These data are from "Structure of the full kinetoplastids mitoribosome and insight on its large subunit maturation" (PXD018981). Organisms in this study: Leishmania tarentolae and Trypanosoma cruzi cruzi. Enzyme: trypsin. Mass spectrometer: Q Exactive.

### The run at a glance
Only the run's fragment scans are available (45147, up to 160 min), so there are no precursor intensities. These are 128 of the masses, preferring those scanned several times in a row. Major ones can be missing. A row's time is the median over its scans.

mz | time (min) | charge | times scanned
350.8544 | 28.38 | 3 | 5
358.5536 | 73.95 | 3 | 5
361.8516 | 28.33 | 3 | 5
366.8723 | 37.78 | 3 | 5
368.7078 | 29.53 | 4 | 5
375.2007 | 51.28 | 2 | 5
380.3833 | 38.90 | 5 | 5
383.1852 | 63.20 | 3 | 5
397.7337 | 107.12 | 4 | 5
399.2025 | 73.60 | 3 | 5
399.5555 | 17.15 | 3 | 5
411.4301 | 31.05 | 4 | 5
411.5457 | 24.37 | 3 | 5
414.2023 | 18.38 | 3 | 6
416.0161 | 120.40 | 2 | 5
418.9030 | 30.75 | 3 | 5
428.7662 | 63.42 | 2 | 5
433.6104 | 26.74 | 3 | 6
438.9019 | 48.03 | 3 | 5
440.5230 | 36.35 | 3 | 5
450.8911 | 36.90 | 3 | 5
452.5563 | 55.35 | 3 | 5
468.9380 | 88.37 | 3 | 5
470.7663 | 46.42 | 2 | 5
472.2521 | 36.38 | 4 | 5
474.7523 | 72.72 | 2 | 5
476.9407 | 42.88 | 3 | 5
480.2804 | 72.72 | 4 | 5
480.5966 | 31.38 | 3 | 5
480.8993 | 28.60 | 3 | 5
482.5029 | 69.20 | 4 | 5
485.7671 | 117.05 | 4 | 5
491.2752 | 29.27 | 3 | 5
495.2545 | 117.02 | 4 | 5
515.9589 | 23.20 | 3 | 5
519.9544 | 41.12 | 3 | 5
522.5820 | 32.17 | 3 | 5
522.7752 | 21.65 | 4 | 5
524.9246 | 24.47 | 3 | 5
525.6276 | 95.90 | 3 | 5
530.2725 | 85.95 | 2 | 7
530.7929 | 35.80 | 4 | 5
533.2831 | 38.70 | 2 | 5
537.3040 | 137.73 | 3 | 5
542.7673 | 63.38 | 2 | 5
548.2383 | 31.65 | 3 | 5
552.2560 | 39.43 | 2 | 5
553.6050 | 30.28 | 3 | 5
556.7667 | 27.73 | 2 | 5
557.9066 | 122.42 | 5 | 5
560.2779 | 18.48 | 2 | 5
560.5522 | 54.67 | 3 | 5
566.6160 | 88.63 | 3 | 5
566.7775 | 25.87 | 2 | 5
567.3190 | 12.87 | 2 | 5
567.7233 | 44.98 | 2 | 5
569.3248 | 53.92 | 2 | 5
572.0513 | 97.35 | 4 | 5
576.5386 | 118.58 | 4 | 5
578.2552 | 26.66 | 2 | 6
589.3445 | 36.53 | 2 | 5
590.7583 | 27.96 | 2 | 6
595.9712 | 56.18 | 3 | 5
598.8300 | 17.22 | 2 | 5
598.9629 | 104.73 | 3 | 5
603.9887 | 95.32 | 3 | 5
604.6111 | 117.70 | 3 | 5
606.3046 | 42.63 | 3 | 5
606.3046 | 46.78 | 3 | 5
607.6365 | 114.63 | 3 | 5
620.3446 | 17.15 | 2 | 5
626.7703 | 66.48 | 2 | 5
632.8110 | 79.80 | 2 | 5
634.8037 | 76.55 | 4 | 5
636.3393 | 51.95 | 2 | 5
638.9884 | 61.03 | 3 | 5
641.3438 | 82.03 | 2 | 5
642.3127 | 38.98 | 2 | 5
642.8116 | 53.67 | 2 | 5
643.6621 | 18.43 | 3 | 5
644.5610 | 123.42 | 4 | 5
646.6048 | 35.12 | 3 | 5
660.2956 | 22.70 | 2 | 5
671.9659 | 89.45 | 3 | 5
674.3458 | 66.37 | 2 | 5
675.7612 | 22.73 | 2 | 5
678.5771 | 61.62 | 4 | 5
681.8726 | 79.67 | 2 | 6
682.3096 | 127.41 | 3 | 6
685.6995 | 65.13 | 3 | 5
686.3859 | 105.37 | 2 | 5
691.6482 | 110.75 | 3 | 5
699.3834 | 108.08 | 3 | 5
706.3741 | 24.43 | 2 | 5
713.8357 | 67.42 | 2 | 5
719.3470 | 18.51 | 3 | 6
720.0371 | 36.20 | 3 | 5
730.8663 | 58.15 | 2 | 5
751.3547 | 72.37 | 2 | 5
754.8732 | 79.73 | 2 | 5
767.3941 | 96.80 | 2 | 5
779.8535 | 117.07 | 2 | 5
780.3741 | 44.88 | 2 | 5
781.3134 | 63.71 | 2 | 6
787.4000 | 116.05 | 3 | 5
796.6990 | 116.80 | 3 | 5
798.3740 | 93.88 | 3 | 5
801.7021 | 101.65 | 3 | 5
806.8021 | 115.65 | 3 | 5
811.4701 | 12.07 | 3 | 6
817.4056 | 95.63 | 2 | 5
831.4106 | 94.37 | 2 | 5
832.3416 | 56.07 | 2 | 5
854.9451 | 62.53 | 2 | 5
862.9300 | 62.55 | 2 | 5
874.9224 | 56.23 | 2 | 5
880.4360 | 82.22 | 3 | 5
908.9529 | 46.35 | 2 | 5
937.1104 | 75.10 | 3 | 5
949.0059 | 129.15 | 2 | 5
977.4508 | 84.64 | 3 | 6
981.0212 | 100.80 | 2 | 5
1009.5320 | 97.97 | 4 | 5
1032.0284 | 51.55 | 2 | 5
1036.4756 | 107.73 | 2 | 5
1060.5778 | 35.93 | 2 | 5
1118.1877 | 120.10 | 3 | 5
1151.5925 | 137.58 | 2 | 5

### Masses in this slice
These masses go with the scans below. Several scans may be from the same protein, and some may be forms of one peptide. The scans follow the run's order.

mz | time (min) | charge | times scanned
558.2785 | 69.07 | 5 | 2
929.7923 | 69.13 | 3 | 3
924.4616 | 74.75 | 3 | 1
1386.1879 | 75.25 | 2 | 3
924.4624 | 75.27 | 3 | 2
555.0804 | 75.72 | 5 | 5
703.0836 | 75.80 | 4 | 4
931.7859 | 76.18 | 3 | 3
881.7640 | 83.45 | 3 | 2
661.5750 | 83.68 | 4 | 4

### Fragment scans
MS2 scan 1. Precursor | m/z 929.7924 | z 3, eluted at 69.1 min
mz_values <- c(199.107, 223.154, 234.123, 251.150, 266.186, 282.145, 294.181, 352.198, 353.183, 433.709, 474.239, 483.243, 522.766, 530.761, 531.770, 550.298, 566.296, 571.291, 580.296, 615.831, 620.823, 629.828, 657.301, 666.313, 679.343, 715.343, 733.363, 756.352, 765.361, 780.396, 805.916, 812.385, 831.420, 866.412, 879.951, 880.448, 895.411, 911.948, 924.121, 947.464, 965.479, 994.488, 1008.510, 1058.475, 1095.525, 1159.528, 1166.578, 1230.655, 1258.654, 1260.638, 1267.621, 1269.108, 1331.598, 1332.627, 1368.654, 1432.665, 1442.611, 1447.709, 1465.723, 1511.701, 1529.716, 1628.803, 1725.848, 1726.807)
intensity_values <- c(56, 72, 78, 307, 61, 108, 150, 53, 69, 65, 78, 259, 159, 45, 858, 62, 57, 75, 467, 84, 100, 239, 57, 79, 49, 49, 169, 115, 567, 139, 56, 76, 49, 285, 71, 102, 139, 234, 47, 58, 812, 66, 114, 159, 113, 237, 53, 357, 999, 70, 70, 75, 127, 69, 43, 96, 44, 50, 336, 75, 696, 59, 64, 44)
Fragment annotation: {"y4": 550.298, "y5": 679.343, "y6": 780.396, "y7": 895.411, "y8": 1058.475, "y9": 1159.528, "y11²⁺": 666.313, "y12": 1432.665, "y13": 1529.716, "y13²⁺": 765.361, "y15": 1725.848, "y16²⁺": 911.948, "y23²⁺": 1269.108, "b2": 251.150, "b3": 352.198, "b8": 866.412, "b8²⁺": 433.709, "b9": 965.479, "b9²⁺": 483.243, "b10²⁺": 531.770, "b11²⁺": 580.296, "b12": 1258.654, "b12²⁺": 629.828, "y7-CH4SO": 831.420, "y8-CH4SO": 994.488, "y9-CH4SO": 1095.525, "y11-CH4SO": 1267.621, "y11-H2O²⁺": 657.301, "y12-CH4SO": 1368.654, "y13-CH4SO": 1465.723, "y13-H2O": 1511.701, "y13-CH4SO²⁺": 733.363, "y13-H2O²⁺": 756.352, "y16-CH4SO²⁺": 879.951, "b9-H2O": 947.464, "b9-H2O²⁺": 474.239, "b10-H2O²⁺": 522.766, "b11-H2O²⁺": 571.291, "b12-H2O²⁺": 620.823, "b16-H2O²⁺": 805.916, "a2": 223.154, "a12": 1230.655, "parent-NH3³⁺": 924.121, "int PT": 199.107, "int VPP": 294.181, "y16-CH4SO²⁺+i": 880.448}
Proposed peptides: {"LHTAGRDDVPPVPTTATYDTEQM(ox)KK": "99%"}

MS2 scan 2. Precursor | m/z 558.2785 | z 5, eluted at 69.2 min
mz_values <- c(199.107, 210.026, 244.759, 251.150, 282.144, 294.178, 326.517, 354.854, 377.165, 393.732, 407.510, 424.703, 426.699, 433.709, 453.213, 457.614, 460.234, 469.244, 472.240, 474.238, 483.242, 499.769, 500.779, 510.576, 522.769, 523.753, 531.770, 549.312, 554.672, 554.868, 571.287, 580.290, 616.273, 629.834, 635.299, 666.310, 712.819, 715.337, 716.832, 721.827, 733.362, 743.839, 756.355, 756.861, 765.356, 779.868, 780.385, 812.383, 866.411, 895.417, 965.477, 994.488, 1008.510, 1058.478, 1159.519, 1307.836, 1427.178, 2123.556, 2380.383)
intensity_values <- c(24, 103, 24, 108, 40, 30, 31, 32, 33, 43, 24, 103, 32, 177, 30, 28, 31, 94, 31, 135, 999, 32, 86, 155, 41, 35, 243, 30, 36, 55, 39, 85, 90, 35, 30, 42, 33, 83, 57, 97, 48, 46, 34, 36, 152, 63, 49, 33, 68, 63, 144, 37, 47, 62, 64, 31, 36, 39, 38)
The same neutral mass as scan 1, in a different charge state and at about the same time. Recurring here: that scan's b11²⁺, b12²⁺, y6, y7, y8, y9, y11²⁺ and y13²⁺.
Fragment annotation: {"y6": 780.385, "y7": 895.417, "y8": 1058.478, "y9": 1159.519, "y11²⁺": 666.310, "y12²⁺": 716.832, "y13²⁺": 765.356, "y13³⁺": 510.576, "b2": 251.150, "b8": 866.411, "b8²⁺": 433.709, "b9": 965.477, "b9²⁺": 483.242, "b10²⁺": 531.770, "b10³⁺": 354.854, "b11²⁺": 580.290, "b12²⁺": 629.834, "y8-CH4SO": 994.488, "y13-CH4SO²⁺": 733.362, "y13-H2O²⁺": 756.355, "b8-H2O²⁺": 424.703, "b9-H2O²⁺": 474.238, "b10-H2O²⁺": 522.769, "b11-H2O²⁺": 571.287, "parent-H2O⁵⁺": 554.672, "parent-NH3⁵⁺": 554.868, "int PT": 199.107, "int VPP": 294.178, "int PTTAT": 472.240, "int PTTATY": 635.299, "y13-H2O²⁺+i": 756.861}
Proposed peptides: {"LHTAGRDDVPPVPTTATYDTEQM(ox)KK": "99%"}

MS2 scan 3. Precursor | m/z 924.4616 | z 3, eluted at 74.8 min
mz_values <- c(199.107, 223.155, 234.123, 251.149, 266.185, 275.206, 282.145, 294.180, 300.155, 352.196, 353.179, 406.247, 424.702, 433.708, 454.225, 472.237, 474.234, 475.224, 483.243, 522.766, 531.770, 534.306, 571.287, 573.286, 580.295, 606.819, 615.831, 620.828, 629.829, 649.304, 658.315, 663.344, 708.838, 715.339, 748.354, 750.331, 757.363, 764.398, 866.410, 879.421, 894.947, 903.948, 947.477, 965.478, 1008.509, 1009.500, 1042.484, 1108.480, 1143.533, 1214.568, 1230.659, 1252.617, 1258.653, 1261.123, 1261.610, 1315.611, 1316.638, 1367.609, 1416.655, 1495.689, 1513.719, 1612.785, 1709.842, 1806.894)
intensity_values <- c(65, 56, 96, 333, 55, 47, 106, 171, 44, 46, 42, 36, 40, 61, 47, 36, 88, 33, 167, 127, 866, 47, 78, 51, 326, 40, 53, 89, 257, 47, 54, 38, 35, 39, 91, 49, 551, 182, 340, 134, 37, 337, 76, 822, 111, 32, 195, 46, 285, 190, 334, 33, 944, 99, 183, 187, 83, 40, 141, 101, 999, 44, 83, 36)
Relative to scan 1, the neutral mass is about 15.99 Da lighter. The peaks in common include scan 1's b8, b8²⁺, b9, b9²⁺, b10²⁺, b11²⁺, b12 and b12²⁺. Shifted by that mass: that scan's y4 to 534.306, y5 to 663.344, y6 to 764.398, y7 to 879.421, y8 to 1042.484.
Fragment annotation: {"y2": 275.206, "y3": 406.247, "y4": 534.306, "y5": 663.344, "y6": 764.398, "y7": 879.421, "y8": 1042.484, "y9": 1143.533, "y10": 1214.568, "y11": 1315.611, "y11²⁺": 658.315, "y12": 1416.655, "y12²⁺": 708.838, "y13": 1513.719, "y13²⁺": 757.363, "y14": 1612.785, "y15": 1709.842, "y16": 1806.894, "y16²⁺": 903.948, "y23²⁺": 1261.123, "b2": 251.149, "b3": 352.196, "b8": 866.410, "b8²⁺": 433.708, "b9": 965.478, "b9²⁺": 483.243, "b10²⁺": 531.770, "b11²⁺": 580.295, "b12": 1258.653, "b12²⁺": 629.829, "y11-H2O²⁺": 649.304, "y13-H2O²⁺": 748.354, "y16-H2O²⁺": 894.947, "b8-H2O²⁺": 424.702, "b9-H2O": 947.477, "b9-H2O²⁺": 474.234, "b10-H2O²⁺": 522.766, "b11-H2O²⁺": 571.287, "b12-H2O²⁺": 620.828, "a2": 223.155, "a12": 1230.659, "int PT": 199.107, "int PTT-H2O": 282.145, "int VPP": 294.180, "int PTT": 300.155, "int PTTAT": 472.237}
Proposed peptides: {"LHTAGRDDVPPVPTTATYDTEQMKK": "99%"}

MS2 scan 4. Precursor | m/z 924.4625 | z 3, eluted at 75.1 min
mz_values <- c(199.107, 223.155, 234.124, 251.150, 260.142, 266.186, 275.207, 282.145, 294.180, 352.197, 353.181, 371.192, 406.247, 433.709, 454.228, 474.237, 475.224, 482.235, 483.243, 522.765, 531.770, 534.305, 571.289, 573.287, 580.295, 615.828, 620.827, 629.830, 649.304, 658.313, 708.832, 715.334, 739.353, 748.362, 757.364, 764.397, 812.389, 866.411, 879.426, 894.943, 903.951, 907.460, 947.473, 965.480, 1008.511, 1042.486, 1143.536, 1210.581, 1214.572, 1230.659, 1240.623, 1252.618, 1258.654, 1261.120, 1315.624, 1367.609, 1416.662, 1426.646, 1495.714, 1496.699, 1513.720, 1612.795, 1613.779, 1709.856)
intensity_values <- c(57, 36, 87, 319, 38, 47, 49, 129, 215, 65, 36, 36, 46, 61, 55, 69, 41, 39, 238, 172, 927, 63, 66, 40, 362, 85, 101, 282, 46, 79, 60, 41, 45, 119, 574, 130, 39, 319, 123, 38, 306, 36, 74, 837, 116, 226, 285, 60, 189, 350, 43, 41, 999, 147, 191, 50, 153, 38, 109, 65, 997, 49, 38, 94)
The same precursor as scan 3 and at about the same time. Shared peaks include scan 3's y11²⁺, y12, y12²⁺, y13, y13²⁺, y14, y16²⁺ and y23²⁺.
Fragment annotation: {"y2": 275.207, "y3": 406.247, "y4": 534.305, "y6": 764.397, "y7": 879.426, "y8": 1042.486, "y9": 1143.536, "y10": 1214.572, "y11": 1315.624, "y11²⁺": 658.313, "y12": 1416.662, "y12²⁺": 708.832, "y13": 1513.720, "y13²⁺": 757.364, "y14": 1612.795, "y16²⁺": 903.951, "y22²⁺": 1210.581, "y23²⁺": 1261.120, "b2": 251.150, "b3": 352.197, "b8": 866.411, "b8²⁺": 433.709, "b9": 965.480, "b9²⁺": 483.243, "b10²⁺": 531.770, "b11²⁺": 580.295, "b12": 1258.654, "b12²⁺": 629.830, "y11-H2O²⁺": 649.304, "y13-H2O": 1495.714, "y13-NH3": 1496.699, "y13-H2O²⁺": 748.362, "y16-H2O²⁺": 894.943, "b9-H2O": 947.473, "b9-H2O²⁺": 474.237, "b10-H2O²⁺": 522.765, "b11-H2O²⁺": 571.289, "b12-H2O²⁺": 620.827, "a2": 223.155, "a12": 1230.659, "int PT": 199.107, "int MK": 260.142, "int VPP": 294.180, "int PTTA": 371.192}
Proposed peptides: {"LHTAGRDDVPPVPTTATYDTEQMKK": "99%"}

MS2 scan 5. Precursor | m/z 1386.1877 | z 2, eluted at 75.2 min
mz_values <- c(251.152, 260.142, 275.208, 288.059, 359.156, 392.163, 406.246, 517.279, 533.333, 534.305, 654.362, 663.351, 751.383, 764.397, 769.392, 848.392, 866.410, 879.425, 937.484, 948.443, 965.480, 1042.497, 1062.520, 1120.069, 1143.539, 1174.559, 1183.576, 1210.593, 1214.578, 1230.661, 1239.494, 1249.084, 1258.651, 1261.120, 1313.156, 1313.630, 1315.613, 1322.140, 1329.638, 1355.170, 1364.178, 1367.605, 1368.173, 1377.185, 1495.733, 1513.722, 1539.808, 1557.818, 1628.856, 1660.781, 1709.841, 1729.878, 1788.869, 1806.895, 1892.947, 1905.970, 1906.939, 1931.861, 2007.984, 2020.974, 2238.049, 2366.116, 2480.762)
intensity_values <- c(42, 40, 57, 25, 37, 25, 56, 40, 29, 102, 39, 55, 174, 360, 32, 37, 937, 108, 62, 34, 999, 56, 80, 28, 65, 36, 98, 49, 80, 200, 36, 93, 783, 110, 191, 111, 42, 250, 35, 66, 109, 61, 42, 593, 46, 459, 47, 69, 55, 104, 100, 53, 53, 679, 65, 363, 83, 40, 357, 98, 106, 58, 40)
Same neutral mass as scan 3, in a different charge state. Shared peaks include scan 3's y8, y9, y10, y11, y13, y15, y16 and y23²⁺.
Fragment annotation: {"y2": 275.208, "y3": 406.246, "y4": 534.305, "y5": 663.351, "y6": 764.397, "y7": 879.425, "y8": 1042.497, "y9": 1143.539, "y10": 1214.578, "y11": 1315.613, "y13": 1513.722, "y15": 1709.841, "y16": 1806.895, "y17": 1905.970, "y18": 2020.974, "y22²⁺": 1210.593, "y23²⁺": 1261.120, "y24²⁺": 1329.638, "b2": 251.152, "b7": 751.383, "b8": 866.410, "b9": 965.480, "b10": 1062.520, "b12": 1258.651, "b15": 1557.818, "b16": 1628.856, "b17": 1729.878, "b18": 1892.947, "b19": 2007.984, "b21": 2238.049, "b22": 2366.116, "b22²⁺": 1183.576, "b23²⁺": 1249.084, "b24²⁺": 1313.156, "y4-NH3": 517.279, "y13-H2O": 1495.733, "y16-H2O": 1788.869, "b8-H2O": 848.392, "b9-NH3": 948.443, "b15-H2O": 1539.808, "b22-H2O²⁺": 1174.559, "a9": 937.484, "a12": 1230.661, "parent-H2O²⁺": 1377.185, "int MK": 260.142, "int TEQ": 359.156}
Proposed peptides: {"LHTAGRDDVPPVPTTATYDTEQMKK": "99%"}

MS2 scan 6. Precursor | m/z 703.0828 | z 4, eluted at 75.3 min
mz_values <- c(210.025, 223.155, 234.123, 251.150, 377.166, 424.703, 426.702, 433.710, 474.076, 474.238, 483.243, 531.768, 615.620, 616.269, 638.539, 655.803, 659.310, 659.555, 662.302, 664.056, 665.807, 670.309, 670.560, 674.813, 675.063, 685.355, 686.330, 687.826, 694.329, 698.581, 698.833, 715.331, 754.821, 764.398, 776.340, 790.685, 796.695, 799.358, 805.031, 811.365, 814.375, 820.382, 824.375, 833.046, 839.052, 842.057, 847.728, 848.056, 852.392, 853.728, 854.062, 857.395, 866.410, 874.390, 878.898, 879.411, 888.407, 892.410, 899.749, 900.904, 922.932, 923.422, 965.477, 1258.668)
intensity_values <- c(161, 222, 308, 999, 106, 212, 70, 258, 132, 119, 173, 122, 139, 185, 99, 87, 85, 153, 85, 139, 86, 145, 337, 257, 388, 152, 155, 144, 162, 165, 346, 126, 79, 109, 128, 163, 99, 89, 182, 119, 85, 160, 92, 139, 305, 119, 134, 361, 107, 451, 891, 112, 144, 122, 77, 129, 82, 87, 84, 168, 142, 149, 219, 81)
Fragment annotation: nothing assigned
Proposed peptides: not identified

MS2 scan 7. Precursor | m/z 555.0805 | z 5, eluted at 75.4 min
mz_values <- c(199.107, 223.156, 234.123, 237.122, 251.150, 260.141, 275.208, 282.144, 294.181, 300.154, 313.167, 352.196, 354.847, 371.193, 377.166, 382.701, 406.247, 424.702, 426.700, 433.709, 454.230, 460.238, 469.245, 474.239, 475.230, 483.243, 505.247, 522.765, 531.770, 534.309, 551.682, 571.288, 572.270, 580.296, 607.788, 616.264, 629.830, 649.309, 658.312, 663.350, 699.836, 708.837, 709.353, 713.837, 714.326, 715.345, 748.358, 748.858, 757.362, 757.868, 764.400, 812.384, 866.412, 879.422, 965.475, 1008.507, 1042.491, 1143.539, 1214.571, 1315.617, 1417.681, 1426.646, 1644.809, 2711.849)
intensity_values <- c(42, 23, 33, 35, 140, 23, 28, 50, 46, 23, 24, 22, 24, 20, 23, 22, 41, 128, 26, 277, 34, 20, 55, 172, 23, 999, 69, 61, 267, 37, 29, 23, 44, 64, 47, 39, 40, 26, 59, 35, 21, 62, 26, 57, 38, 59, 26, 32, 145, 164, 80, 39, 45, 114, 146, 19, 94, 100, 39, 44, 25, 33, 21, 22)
Same neutral mass as scan 4, at another charge and at about the same time. The peaks in common include that scan's y7, y8, y9, y10, y11, y11²⁺, y12²⁺ and y13²⁺.
Fragment annotation: {"y2": 275.208, "y3": 406.247, "y4": 534.309, "y5": 663.350, "y6": 764.400, "y6²⁺": 382.701, "y7": 879.422, "y8": 1042.491, "y9": 1143.539, "y9²⁺": 572.270, "y10": 1214.571, "y10²⁺": 607.788, "y11": 1315.617, "y11²⁺": 658.312, "y12²⁺": 708.837, "y13²⁺": 757.362, "y13³⁺": 505.247, "b2": 251.150, "b3": 352.196, "b8": 866.412, "b8²⁺": 433.709, "b9": 965.475, "b9²⁺": 483.243, "b10²⁺": 531.770, "b10³⁺": 354.847, "b11²⁺": 580.296, "b12²⁺": 629.830, "y11-H2O²⁺": 649.309, "y12-H2O²⁺": 699.836, "y13-H2O²⁺": 748.358, "b8-H2O²⁺": 424.702, "b9-H2O²⁺": 474.239, "b10-H2O²⁺": 522.765, "b11-H2O²⁺": 571.288, "a2": 223.156, "int PT": 199.107, "int MK": 260.141, "int PTT-H2O": 282.144, "int VPP": 294.181, "int PTT": 300.154, "int PTTA": 371.193, "y13-H2O²⁺+i": 748.858, "y13²⁺+i": 757.868}
Proposed peptides: {"LHTAGRDDVPPVPTTATYDTEQMKK": "99%"}

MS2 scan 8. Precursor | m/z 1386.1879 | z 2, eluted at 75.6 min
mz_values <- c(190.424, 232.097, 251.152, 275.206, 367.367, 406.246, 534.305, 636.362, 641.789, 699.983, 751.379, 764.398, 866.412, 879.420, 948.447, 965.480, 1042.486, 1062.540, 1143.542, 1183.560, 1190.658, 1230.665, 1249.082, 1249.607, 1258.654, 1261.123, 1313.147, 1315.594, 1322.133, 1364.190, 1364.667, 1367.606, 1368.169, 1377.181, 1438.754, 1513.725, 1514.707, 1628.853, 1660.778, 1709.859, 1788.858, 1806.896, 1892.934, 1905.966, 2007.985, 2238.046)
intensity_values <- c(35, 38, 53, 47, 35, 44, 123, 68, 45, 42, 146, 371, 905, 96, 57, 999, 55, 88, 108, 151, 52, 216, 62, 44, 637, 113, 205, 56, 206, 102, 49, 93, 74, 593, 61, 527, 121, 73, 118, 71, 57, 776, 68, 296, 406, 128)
Same precursor as scan 5 and at about the same time. Shared peaks include that scan's y8, y9, y11, y13, y15, y16, y17 and y23²⁺.
Fragment annotation: {"y2": 275.206, "y3": 406.246, "y4": 534.305, "y6": 764.398, "y7": 879.420, "y8": 1042.486, "y9": 1143.542, "y11": 1315.594, "y13": 1513.725, "y15": 1709.859, "y16": 1806.896, "y17": 1905.966, "y23²⁺": 1261.123, "b2": 251.152, "b6": 636.362, "b7": 751.379, "b8": 866.412, "b9": 965.480, "b10": 1062.540, "b12": 1258.654, "b16": 1628.853, "b18": 1892.934, "b19": 2007.985, "b21": 2238.046, "b22²⁺": 1183.560, "b23²⁺": 1249.082, "b24²⁺": 1313.147, "y16-H2O": 1788.858, "b9-NH3": 948.447, "b14-H2O": 1438.754, "a12": 1230.665, "parent-H2O²⁺": 1377.181}
Proposed peptides: {"LHTAGRDDVPPVPTTATYDTEQMKK": "99%"}

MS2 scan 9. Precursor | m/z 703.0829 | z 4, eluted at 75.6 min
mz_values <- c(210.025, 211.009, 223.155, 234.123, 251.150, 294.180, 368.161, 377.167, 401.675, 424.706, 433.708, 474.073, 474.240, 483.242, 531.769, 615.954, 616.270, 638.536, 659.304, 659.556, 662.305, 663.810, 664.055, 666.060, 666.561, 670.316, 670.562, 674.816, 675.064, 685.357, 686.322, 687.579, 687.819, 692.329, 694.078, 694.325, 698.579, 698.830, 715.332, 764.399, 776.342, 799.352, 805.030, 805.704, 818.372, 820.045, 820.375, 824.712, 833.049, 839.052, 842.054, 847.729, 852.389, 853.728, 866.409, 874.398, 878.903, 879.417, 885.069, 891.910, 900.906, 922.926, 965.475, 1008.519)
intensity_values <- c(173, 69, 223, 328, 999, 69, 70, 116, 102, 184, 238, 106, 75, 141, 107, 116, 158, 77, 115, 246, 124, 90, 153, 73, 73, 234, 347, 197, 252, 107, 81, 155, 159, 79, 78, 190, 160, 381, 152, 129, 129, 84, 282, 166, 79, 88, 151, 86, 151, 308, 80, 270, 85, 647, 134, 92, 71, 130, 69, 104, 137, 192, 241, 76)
Fragment annotation: {"y6": 764.399, "y13²⁺": 776.342, "y15²⁺": 874.398, "y16²⁺": 922.926, "y22³⁺": 820.045, "y23³⁺": 853.728, "y24⁴⁺": 674.816, "b2": 251.150, "b8": 866.409, "b8²⁺": 433.708, "b9": 965.475, "b9²⁺": 483.242, "b10²⁺": 531.769, "b8-H2O²⁺": 424.706, "b9-H2O²⁺": 474.240, "a2": 223.155, "parent-H2O⁴⁺": 698.579, "parent-NH3⁴⁺": 698.830, "int VPP": 294.180, "y24⁴⁺+i": 675.064, "y22³⁺+i": 820.375}
Proposed peptides: {"LHTAGRDDVPPVPTTATYDTEQMKK, carrying a calcium ion in place of two protons (+37.947 Da) at an undetermined site": "40%", "anything else": "60%"}

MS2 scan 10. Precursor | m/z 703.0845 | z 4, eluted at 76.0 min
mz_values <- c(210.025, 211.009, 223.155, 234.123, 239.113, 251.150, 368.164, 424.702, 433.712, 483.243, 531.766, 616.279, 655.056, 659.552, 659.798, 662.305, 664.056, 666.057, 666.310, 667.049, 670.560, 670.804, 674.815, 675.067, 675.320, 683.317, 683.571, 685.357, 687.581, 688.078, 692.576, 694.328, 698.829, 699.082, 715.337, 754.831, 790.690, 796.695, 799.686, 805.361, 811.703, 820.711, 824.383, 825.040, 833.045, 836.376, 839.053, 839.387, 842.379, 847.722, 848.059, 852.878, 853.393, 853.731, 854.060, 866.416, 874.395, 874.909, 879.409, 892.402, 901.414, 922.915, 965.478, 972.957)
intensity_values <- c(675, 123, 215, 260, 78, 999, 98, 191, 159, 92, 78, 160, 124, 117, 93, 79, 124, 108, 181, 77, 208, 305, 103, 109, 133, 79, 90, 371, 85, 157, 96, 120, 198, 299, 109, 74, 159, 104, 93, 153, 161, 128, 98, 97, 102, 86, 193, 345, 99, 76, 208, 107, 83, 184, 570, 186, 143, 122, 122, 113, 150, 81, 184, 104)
Fragment annotation: {"y15²⁺": 874.395, "y16²⁺": 922.915, "y23³⁺": 853.731, "y24⁴⁺": 674.815, "b2": 251.150, "b8": 866.416, "b8²⁺": 433.712, "b9": 965.478, "b9²⁺": 483.243, "b10²⁺": 531.766, "b8-H2O²⁺": 424.702, "a2": 223.155, "parent-NH3⁴⁺": 698.829, "y24⁴⁺+i": 675.067, "y24⁴⁺+2i": 675.320, "parent-NH3⁴⁺+i": 699.082}
Proposed peptides: {"LHTAGRDDVPPVPTTATYDTEQMKK with a calcium ion in place of two protons (+37.947 Da); the site is not settled": "40%", "anything else": "60%"}

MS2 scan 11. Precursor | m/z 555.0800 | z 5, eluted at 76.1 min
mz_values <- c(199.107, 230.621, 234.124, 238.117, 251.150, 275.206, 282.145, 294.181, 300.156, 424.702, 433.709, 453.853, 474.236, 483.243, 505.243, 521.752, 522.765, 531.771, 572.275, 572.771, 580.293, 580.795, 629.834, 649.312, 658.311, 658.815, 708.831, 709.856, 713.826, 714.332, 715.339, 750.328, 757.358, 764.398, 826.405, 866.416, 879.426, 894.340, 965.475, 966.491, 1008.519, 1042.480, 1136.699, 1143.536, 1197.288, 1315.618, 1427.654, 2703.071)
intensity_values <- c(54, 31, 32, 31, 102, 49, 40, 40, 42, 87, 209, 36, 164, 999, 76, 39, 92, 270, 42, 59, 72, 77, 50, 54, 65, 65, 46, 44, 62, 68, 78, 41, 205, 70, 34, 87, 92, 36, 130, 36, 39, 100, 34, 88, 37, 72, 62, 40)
Same neutral mass as scan 3, at another charge. The peaks in common include scan 3's y6, y7, y8, y9, y11, y11²⁺, y12²⁺ and y13²⁺.
Fragment annotation: {"y2": 275.206, "y6": 764.398, "y7": 879.426, "y8": 1042.480, "y8²⁺": 521.752, "y9": 1143.536, "y9²⁺": 572.275, "y11": 1315.618, "y11²⁺": 658.311, "y12²⁺": 708.831, "y13²⁺": 757.358, "y13³⁺": 505.243, "b2": 251.150, "b8": 866.416, "b8²⁺": 433.709, "b9": 965.475, "b9²⁺": 483.243, "b10²⁺": 531.771, "b11²⁺": 580.293, "b12²⁺": 629.834, "y11-H2O²⁺": 649.312, "b8-H2O²⁺": 424.702, "b9-H2O²⁺": 474.236, "b10-H2O²⁺": 522.765, "int PT": 199.107, "int PTT-H2O": 282.145, "int VPP": 294.181, "int PTT": 300.156, "b11²⁺+i": 580.795, "y11²⁺+i": 658.815}
Proposed peptides: {"LHTAGRDDVPPVPTTATYDTEQMKK": "99%"}

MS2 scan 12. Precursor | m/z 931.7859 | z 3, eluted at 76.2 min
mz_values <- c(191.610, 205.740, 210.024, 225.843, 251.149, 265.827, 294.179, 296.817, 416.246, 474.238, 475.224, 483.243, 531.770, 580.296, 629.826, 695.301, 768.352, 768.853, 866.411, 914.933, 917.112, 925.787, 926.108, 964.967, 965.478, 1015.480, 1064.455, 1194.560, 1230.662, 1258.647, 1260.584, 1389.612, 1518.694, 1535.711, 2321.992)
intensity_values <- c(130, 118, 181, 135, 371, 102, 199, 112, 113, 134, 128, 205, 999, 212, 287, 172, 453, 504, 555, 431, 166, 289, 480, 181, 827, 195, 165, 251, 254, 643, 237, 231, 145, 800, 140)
Fragment annotation: {"y8": 1064.455, "y13": 1535.711, "y13²⁺": 768.352, "y16²⁺": 914.933, "b2": 251.149, "b8": 866.411, "b9": 965.478, "b9²⁺": 483.243, "b10²⁺": 531.770, "b11²⁺": 580.296, "b12": 1258.647, "b12²⁺": 629.826, "b19²⁺": 1015.480, "b22²⁺": 1194.560, "b9-H2O²⁺": 474.238, "a12": 1230.662, "parent-H2O³⁺": 925.787, "parent-NH3³⁺": 926.108, "int VPP": 294.179, "y13²⁺+i": 768.853}
Proposed peptides: {"LHTAGRDDVPPVPTTATYDTEQMKK and a sodium ion in place of a proton (+21.982 Da), position not fixed by the fragments": "40%", "anything else": "60%"}

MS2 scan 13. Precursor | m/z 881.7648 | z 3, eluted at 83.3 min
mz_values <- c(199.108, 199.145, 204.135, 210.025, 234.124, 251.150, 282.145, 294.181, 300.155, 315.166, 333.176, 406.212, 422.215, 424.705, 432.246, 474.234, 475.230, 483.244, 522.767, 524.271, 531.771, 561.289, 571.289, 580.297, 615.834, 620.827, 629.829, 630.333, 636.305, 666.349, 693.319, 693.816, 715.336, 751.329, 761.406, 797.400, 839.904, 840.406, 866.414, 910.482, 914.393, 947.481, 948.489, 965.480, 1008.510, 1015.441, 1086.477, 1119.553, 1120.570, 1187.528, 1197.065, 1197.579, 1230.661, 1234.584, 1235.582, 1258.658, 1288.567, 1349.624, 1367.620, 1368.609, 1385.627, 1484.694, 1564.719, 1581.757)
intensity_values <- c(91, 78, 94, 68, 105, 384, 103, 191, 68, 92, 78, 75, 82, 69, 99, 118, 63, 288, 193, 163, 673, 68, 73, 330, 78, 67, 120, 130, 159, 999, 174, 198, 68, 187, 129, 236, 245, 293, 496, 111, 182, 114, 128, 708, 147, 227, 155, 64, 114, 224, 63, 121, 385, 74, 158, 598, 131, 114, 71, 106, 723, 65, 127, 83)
Relative to scan 5, this peptide measures about 128.09 Da lighter. Shared peaks include that scan's b2, b8, b9 and b12. Moved by the same mass: scan 5's y4 to 406.212 (y3 here), y6 to 636.305 (y5 here), y7 to 751.329 (y6 here), y8 to 914.393 (y7 here), y9 to 1015.441 (y8 here).
Fragment annotation: {"y3": 406.212, "y5": 636.305, "y6": 751.329, "y7": 914.393, "y8": 1015.441, "y9": 1086.477, "y10": 1187.528, "y11": 1288.567, "y12": 1385.627, "y12²⁺": 693.319, "y13": 1484.694, "y14": 1581.757, "y15²⁺": 839.904, "y22²⁺": 1197.065, "b2": 251.150, "b8": 866.414, "b9": 965.480, "b9²⁺": 483.244, "b10²⁺": 531.771, "b11²⁺": 580.297, "b12": 1258.658, "b12²⁺": 629.829, "y12-H2O": 1367.620, "y12-NH3": 1368.609, "y14-NH3": 1564.719, "b8-H2O²⁺": 424.705, "b9-H2O²⁺": 474.234, "b10-H2O²⁺": 522.767, "b11-H2O²⁺": 571.289, "b12-H2O²⁺": 620.827, "a12": 1230.661, "int PT": 199.108, "int PTT-H2O": 282.145, "int VPP": 294.181, "int PTT": 300.155, "b12²⁺+i": 630.333, "y12²⁺+i": 693.816, "y15²⁺+i": 840.406}
Proposed peptides: {"LHTAGRDDVPPVPTTATYDTEQMK": "99%"}

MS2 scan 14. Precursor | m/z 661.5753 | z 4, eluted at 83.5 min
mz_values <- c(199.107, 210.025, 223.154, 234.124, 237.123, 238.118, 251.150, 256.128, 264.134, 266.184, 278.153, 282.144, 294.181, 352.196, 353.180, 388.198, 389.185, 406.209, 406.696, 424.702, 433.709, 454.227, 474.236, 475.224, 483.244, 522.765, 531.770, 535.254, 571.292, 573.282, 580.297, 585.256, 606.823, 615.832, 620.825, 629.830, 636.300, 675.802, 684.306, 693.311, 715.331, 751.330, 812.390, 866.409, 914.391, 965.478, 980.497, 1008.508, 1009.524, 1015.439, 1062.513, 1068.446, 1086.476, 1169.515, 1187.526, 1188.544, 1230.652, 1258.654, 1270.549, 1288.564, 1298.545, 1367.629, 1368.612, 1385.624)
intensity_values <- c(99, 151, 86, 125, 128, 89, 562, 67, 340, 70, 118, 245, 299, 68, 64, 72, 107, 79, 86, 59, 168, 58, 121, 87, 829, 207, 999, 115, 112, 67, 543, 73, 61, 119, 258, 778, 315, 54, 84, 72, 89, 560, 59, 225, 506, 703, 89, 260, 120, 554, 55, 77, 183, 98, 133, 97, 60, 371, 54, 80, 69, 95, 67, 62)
Same neutral mass as scan 13, at another charge and at about the same time. Shared peaks include that scan's y6, y7, y8, y9, y10, y11, y12 and y12²⁺.
Fragment annotation: {"y2": 278.153, "y3": 406.209, "y4": 535.254, "y5": 636.300, "y6": 751.330, "y7": 914.391, "y8": 1015.439, "y9": 1086.476, "y10": 1187.526, "y11": 1288.564, "y12": 1385.624, "y12²⁺": 693.311, "b2": 251.150, "b3": 352.196, "b8": 866.409, "b8²⁺": 433.709, "b9": 965.478, "b9²⁺": 483.244, "b10²⁺": 531.770, "b11²⁺": 580.297, "b12": 1258.654, "b12²⁺": 629.830, "y3-H2O": 388.198, "y3-NH3": 389.185, "y10-H2O": 1169.515, "y10-H2O²⁺": 585.256, "y11-H2O": 1270.549, "y12-H2O²⁺": 684.306, "y22-NH3²⁺": 1188.544, "b8-H2O²⁺": 424.702, "b9-H2O²⁺": 474.236, "b10-H2O²⁺": 522.765, "b11-H2O²⁺": 571.292, "b12-H2O²⁺": 620.825, "a2": 223.154, "a12": 1230.652, "int PT": 199.107, "int VPP": 294.181}
Proposed peptides: {"LHTAGRDDVPPVPTTATYDTEQMK": "99%"}

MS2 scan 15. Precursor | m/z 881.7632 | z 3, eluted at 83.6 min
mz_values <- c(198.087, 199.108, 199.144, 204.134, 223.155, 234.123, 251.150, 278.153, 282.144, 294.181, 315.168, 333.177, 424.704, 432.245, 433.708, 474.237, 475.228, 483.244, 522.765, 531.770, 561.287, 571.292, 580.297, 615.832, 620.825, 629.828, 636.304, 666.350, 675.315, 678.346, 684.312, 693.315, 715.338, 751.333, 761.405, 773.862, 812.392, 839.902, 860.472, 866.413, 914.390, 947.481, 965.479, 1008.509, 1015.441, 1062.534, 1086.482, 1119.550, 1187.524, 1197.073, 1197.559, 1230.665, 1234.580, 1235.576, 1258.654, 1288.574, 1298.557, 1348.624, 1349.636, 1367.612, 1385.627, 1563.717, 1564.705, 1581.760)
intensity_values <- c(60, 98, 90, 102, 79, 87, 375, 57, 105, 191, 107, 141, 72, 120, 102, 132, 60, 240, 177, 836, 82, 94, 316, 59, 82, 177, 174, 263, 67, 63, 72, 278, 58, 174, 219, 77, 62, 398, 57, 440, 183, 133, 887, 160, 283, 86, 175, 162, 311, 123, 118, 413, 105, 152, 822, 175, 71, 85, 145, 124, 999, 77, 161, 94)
Same neutral mass as scan 14, in a different charge state and at about the same time. Recurring here: that scan's y6, y7, y8, y9, y10, y11, y12 and y12²⁺.
Fragment annotation: {"y2": 278.153, "y5": 636.304, "y6": 751.333, "y7": 914.390, "y8": 1015.441, "y9": 1086.482, "y10": 1187.524, "y11": 1288.574, "y12": 1385.627, "y12²⁺": 693.315, "y14": 1581.760, "y15²⁺": 839.902, "y22²⁺": 1197.073, "b2": 251.150, "b8": 866.413, "b8²⁺": 433.708, "b9": 965.479, "b9²⁺": 483.244, "b10": 1062.534, "b10²⁺": 531.770, "b11²⁺": 580.297, "b12": 1258.654, "b12²⁺": 629.828, "b21²⁺": 1119.550, "y12-H2O": 1367.612, "y12-H2O²⁺": 684.312, "y14-NH3": 1564.705, "b8-H2O²⁺": 424.704, "b9-H2O": 947.481, "b9-H2O²⁺": 474.237, "b10-H2O²⁺": 522.765, "b11-H2O²⁺": 571.292, "b12-H2O²⁺": 620.825, "a2": 223.155, "a12": 1230.665, "int PT": 199.108, "int VPP": 294.181}
Proposed peptides: {"LHTAGRDDVPPVPTTATYDTEQMK": "99%"}

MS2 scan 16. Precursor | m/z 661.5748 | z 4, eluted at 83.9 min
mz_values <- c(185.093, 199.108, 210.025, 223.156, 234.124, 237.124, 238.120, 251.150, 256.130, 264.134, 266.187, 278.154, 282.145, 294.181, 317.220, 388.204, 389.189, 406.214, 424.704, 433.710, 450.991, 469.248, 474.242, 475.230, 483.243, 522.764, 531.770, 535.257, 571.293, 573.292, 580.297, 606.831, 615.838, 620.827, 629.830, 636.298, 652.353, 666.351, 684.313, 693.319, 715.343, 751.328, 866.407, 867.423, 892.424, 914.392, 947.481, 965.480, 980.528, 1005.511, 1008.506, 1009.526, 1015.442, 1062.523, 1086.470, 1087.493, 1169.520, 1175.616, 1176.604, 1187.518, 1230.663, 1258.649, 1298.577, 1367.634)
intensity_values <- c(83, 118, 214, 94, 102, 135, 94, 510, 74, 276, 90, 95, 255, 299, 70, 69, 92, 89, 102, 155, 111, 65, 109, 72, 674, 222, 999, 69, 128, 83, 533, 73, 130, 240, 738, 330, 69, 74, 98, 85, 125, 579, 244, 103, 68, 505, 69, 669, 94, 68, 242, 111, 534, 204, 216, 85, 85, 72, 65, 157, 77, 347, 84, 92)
The same precursor as scan 14 and at about the same time. Shared peaks include scan 14's y4, y5, y6, y7, y8, y9, y10 and y12²⁺.
Fragment annotation: {"y2": 278.154, "y3": 406.214, "y4": 535.257, "y5": 636.298, "y6": 751.328, "y7": 914.392, "y8": 1015.442, "y9": 1086.470, "y10": 1187.518, "y12²⁺": 693.319, "b2": 251.150, "b8": 866.407, "b8²⁺": 433.710, "b9": 965.480, "b9²⁺": 483.243, "b10": 1062.523, "b10²⁺": 531.770, "b11²⁺": 580.297, "b12": 1258.649, "b12²⁺": 629.830, "y3-H2O": 388.204, "y3-NH3": 389.189, "y10-H2O": 1169.520, "y12-H2O²⁺": 684.313, "b8-H2O²⁺": 424.704, "b9-H2O": 947.481, "b9-H2O²⁺": 474.242, "b10-H2O²⁺": 522.764, "b11-H2O²⁺": 571.293, "b12-H2O²⁺": 620.827, "a2": 223.156, "a12": 1230.663, "int PT": 199.108, "int VPP": 294.181}
Proposed peptides: {"LHTAGRDDVPPVPTTATYDTEQMK": "99%"}

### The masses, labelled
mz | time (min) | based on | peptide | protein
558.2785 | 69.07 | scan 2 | LHTAGRDDVPPVPTTATYDTEQM(ox)KK | Pyruvate dehydrogenase E1 component subunit alpha (O96865)
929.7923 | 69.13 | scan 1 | LHTAGRDDVPPVPTTATYDTEQM(ox)KK | Pyruvate dehydrogenase E1 component subunit alpha (O96865)
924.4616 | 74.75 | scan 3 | LHTAGRDDVPPVPTTATYDTEQMKK | Pyruvate dehydrogenase E1 component subunit alpha (O96865)
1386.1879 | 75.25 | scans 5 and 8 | LHTAGRDDVPPVPTTATYDTEQMKK | Pyruvate dehydrogenase E1 component subunit alpha (O96865)
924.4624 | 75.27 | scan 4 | LHTAGRDDVPPVPTTATYDTEQMKK | Pyruvate dehydrogenase E1 component subunit alpha (O96865)
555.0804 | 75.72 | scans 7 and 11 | LHTAGRDDVPPVPTTATYDTEQMKK | Pyruvate dehydrogenase E1 component subunit alpha (O96865)
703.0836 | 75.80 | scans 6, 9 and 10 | LHTAGRDDVPPVPTTATYDTEQMKK with a calcium ion in place of two protons (+37.947 Da); the site is not settled (only a guess) | Pyruvate dehydrogenase E1 component subunit alpha (O96865), if the peptide is right
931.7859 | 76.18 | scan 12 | LHTAGRDDVPPVPTTATYDTEQMKK, carrying a sodium ion in place of a proton (+21.982 Da) at an undetermined site (only a guess) | Pyruvate dehydrogenase E1 component subunit alpha (O96865), if the peptide is right
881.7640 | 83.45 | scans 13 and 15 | LHTAGRDDVPPVPTTATYDTEQMK | Pyruvate dehydrogenase E1 component subunit alpha (O96865)
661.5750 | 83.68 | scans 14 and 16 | LHTAGRDDVPPVPTTATYDTEQMK | Pyruvate dehydrogenase E1 component subunit alpha (O96865)

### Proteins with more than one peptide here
- Scans 1, 2, 3, 4, 5, 7, 8, 11, 13, 14, 15 and 16: 2 peptides of Pyruvate dehydrogenase E1 component subunit alpha (C3747_2g671, O96865, Trypanosoma cruzi). These scans cover residues 25-49 of its 378 residues. Scans 9, 10 and 12 may belong here too.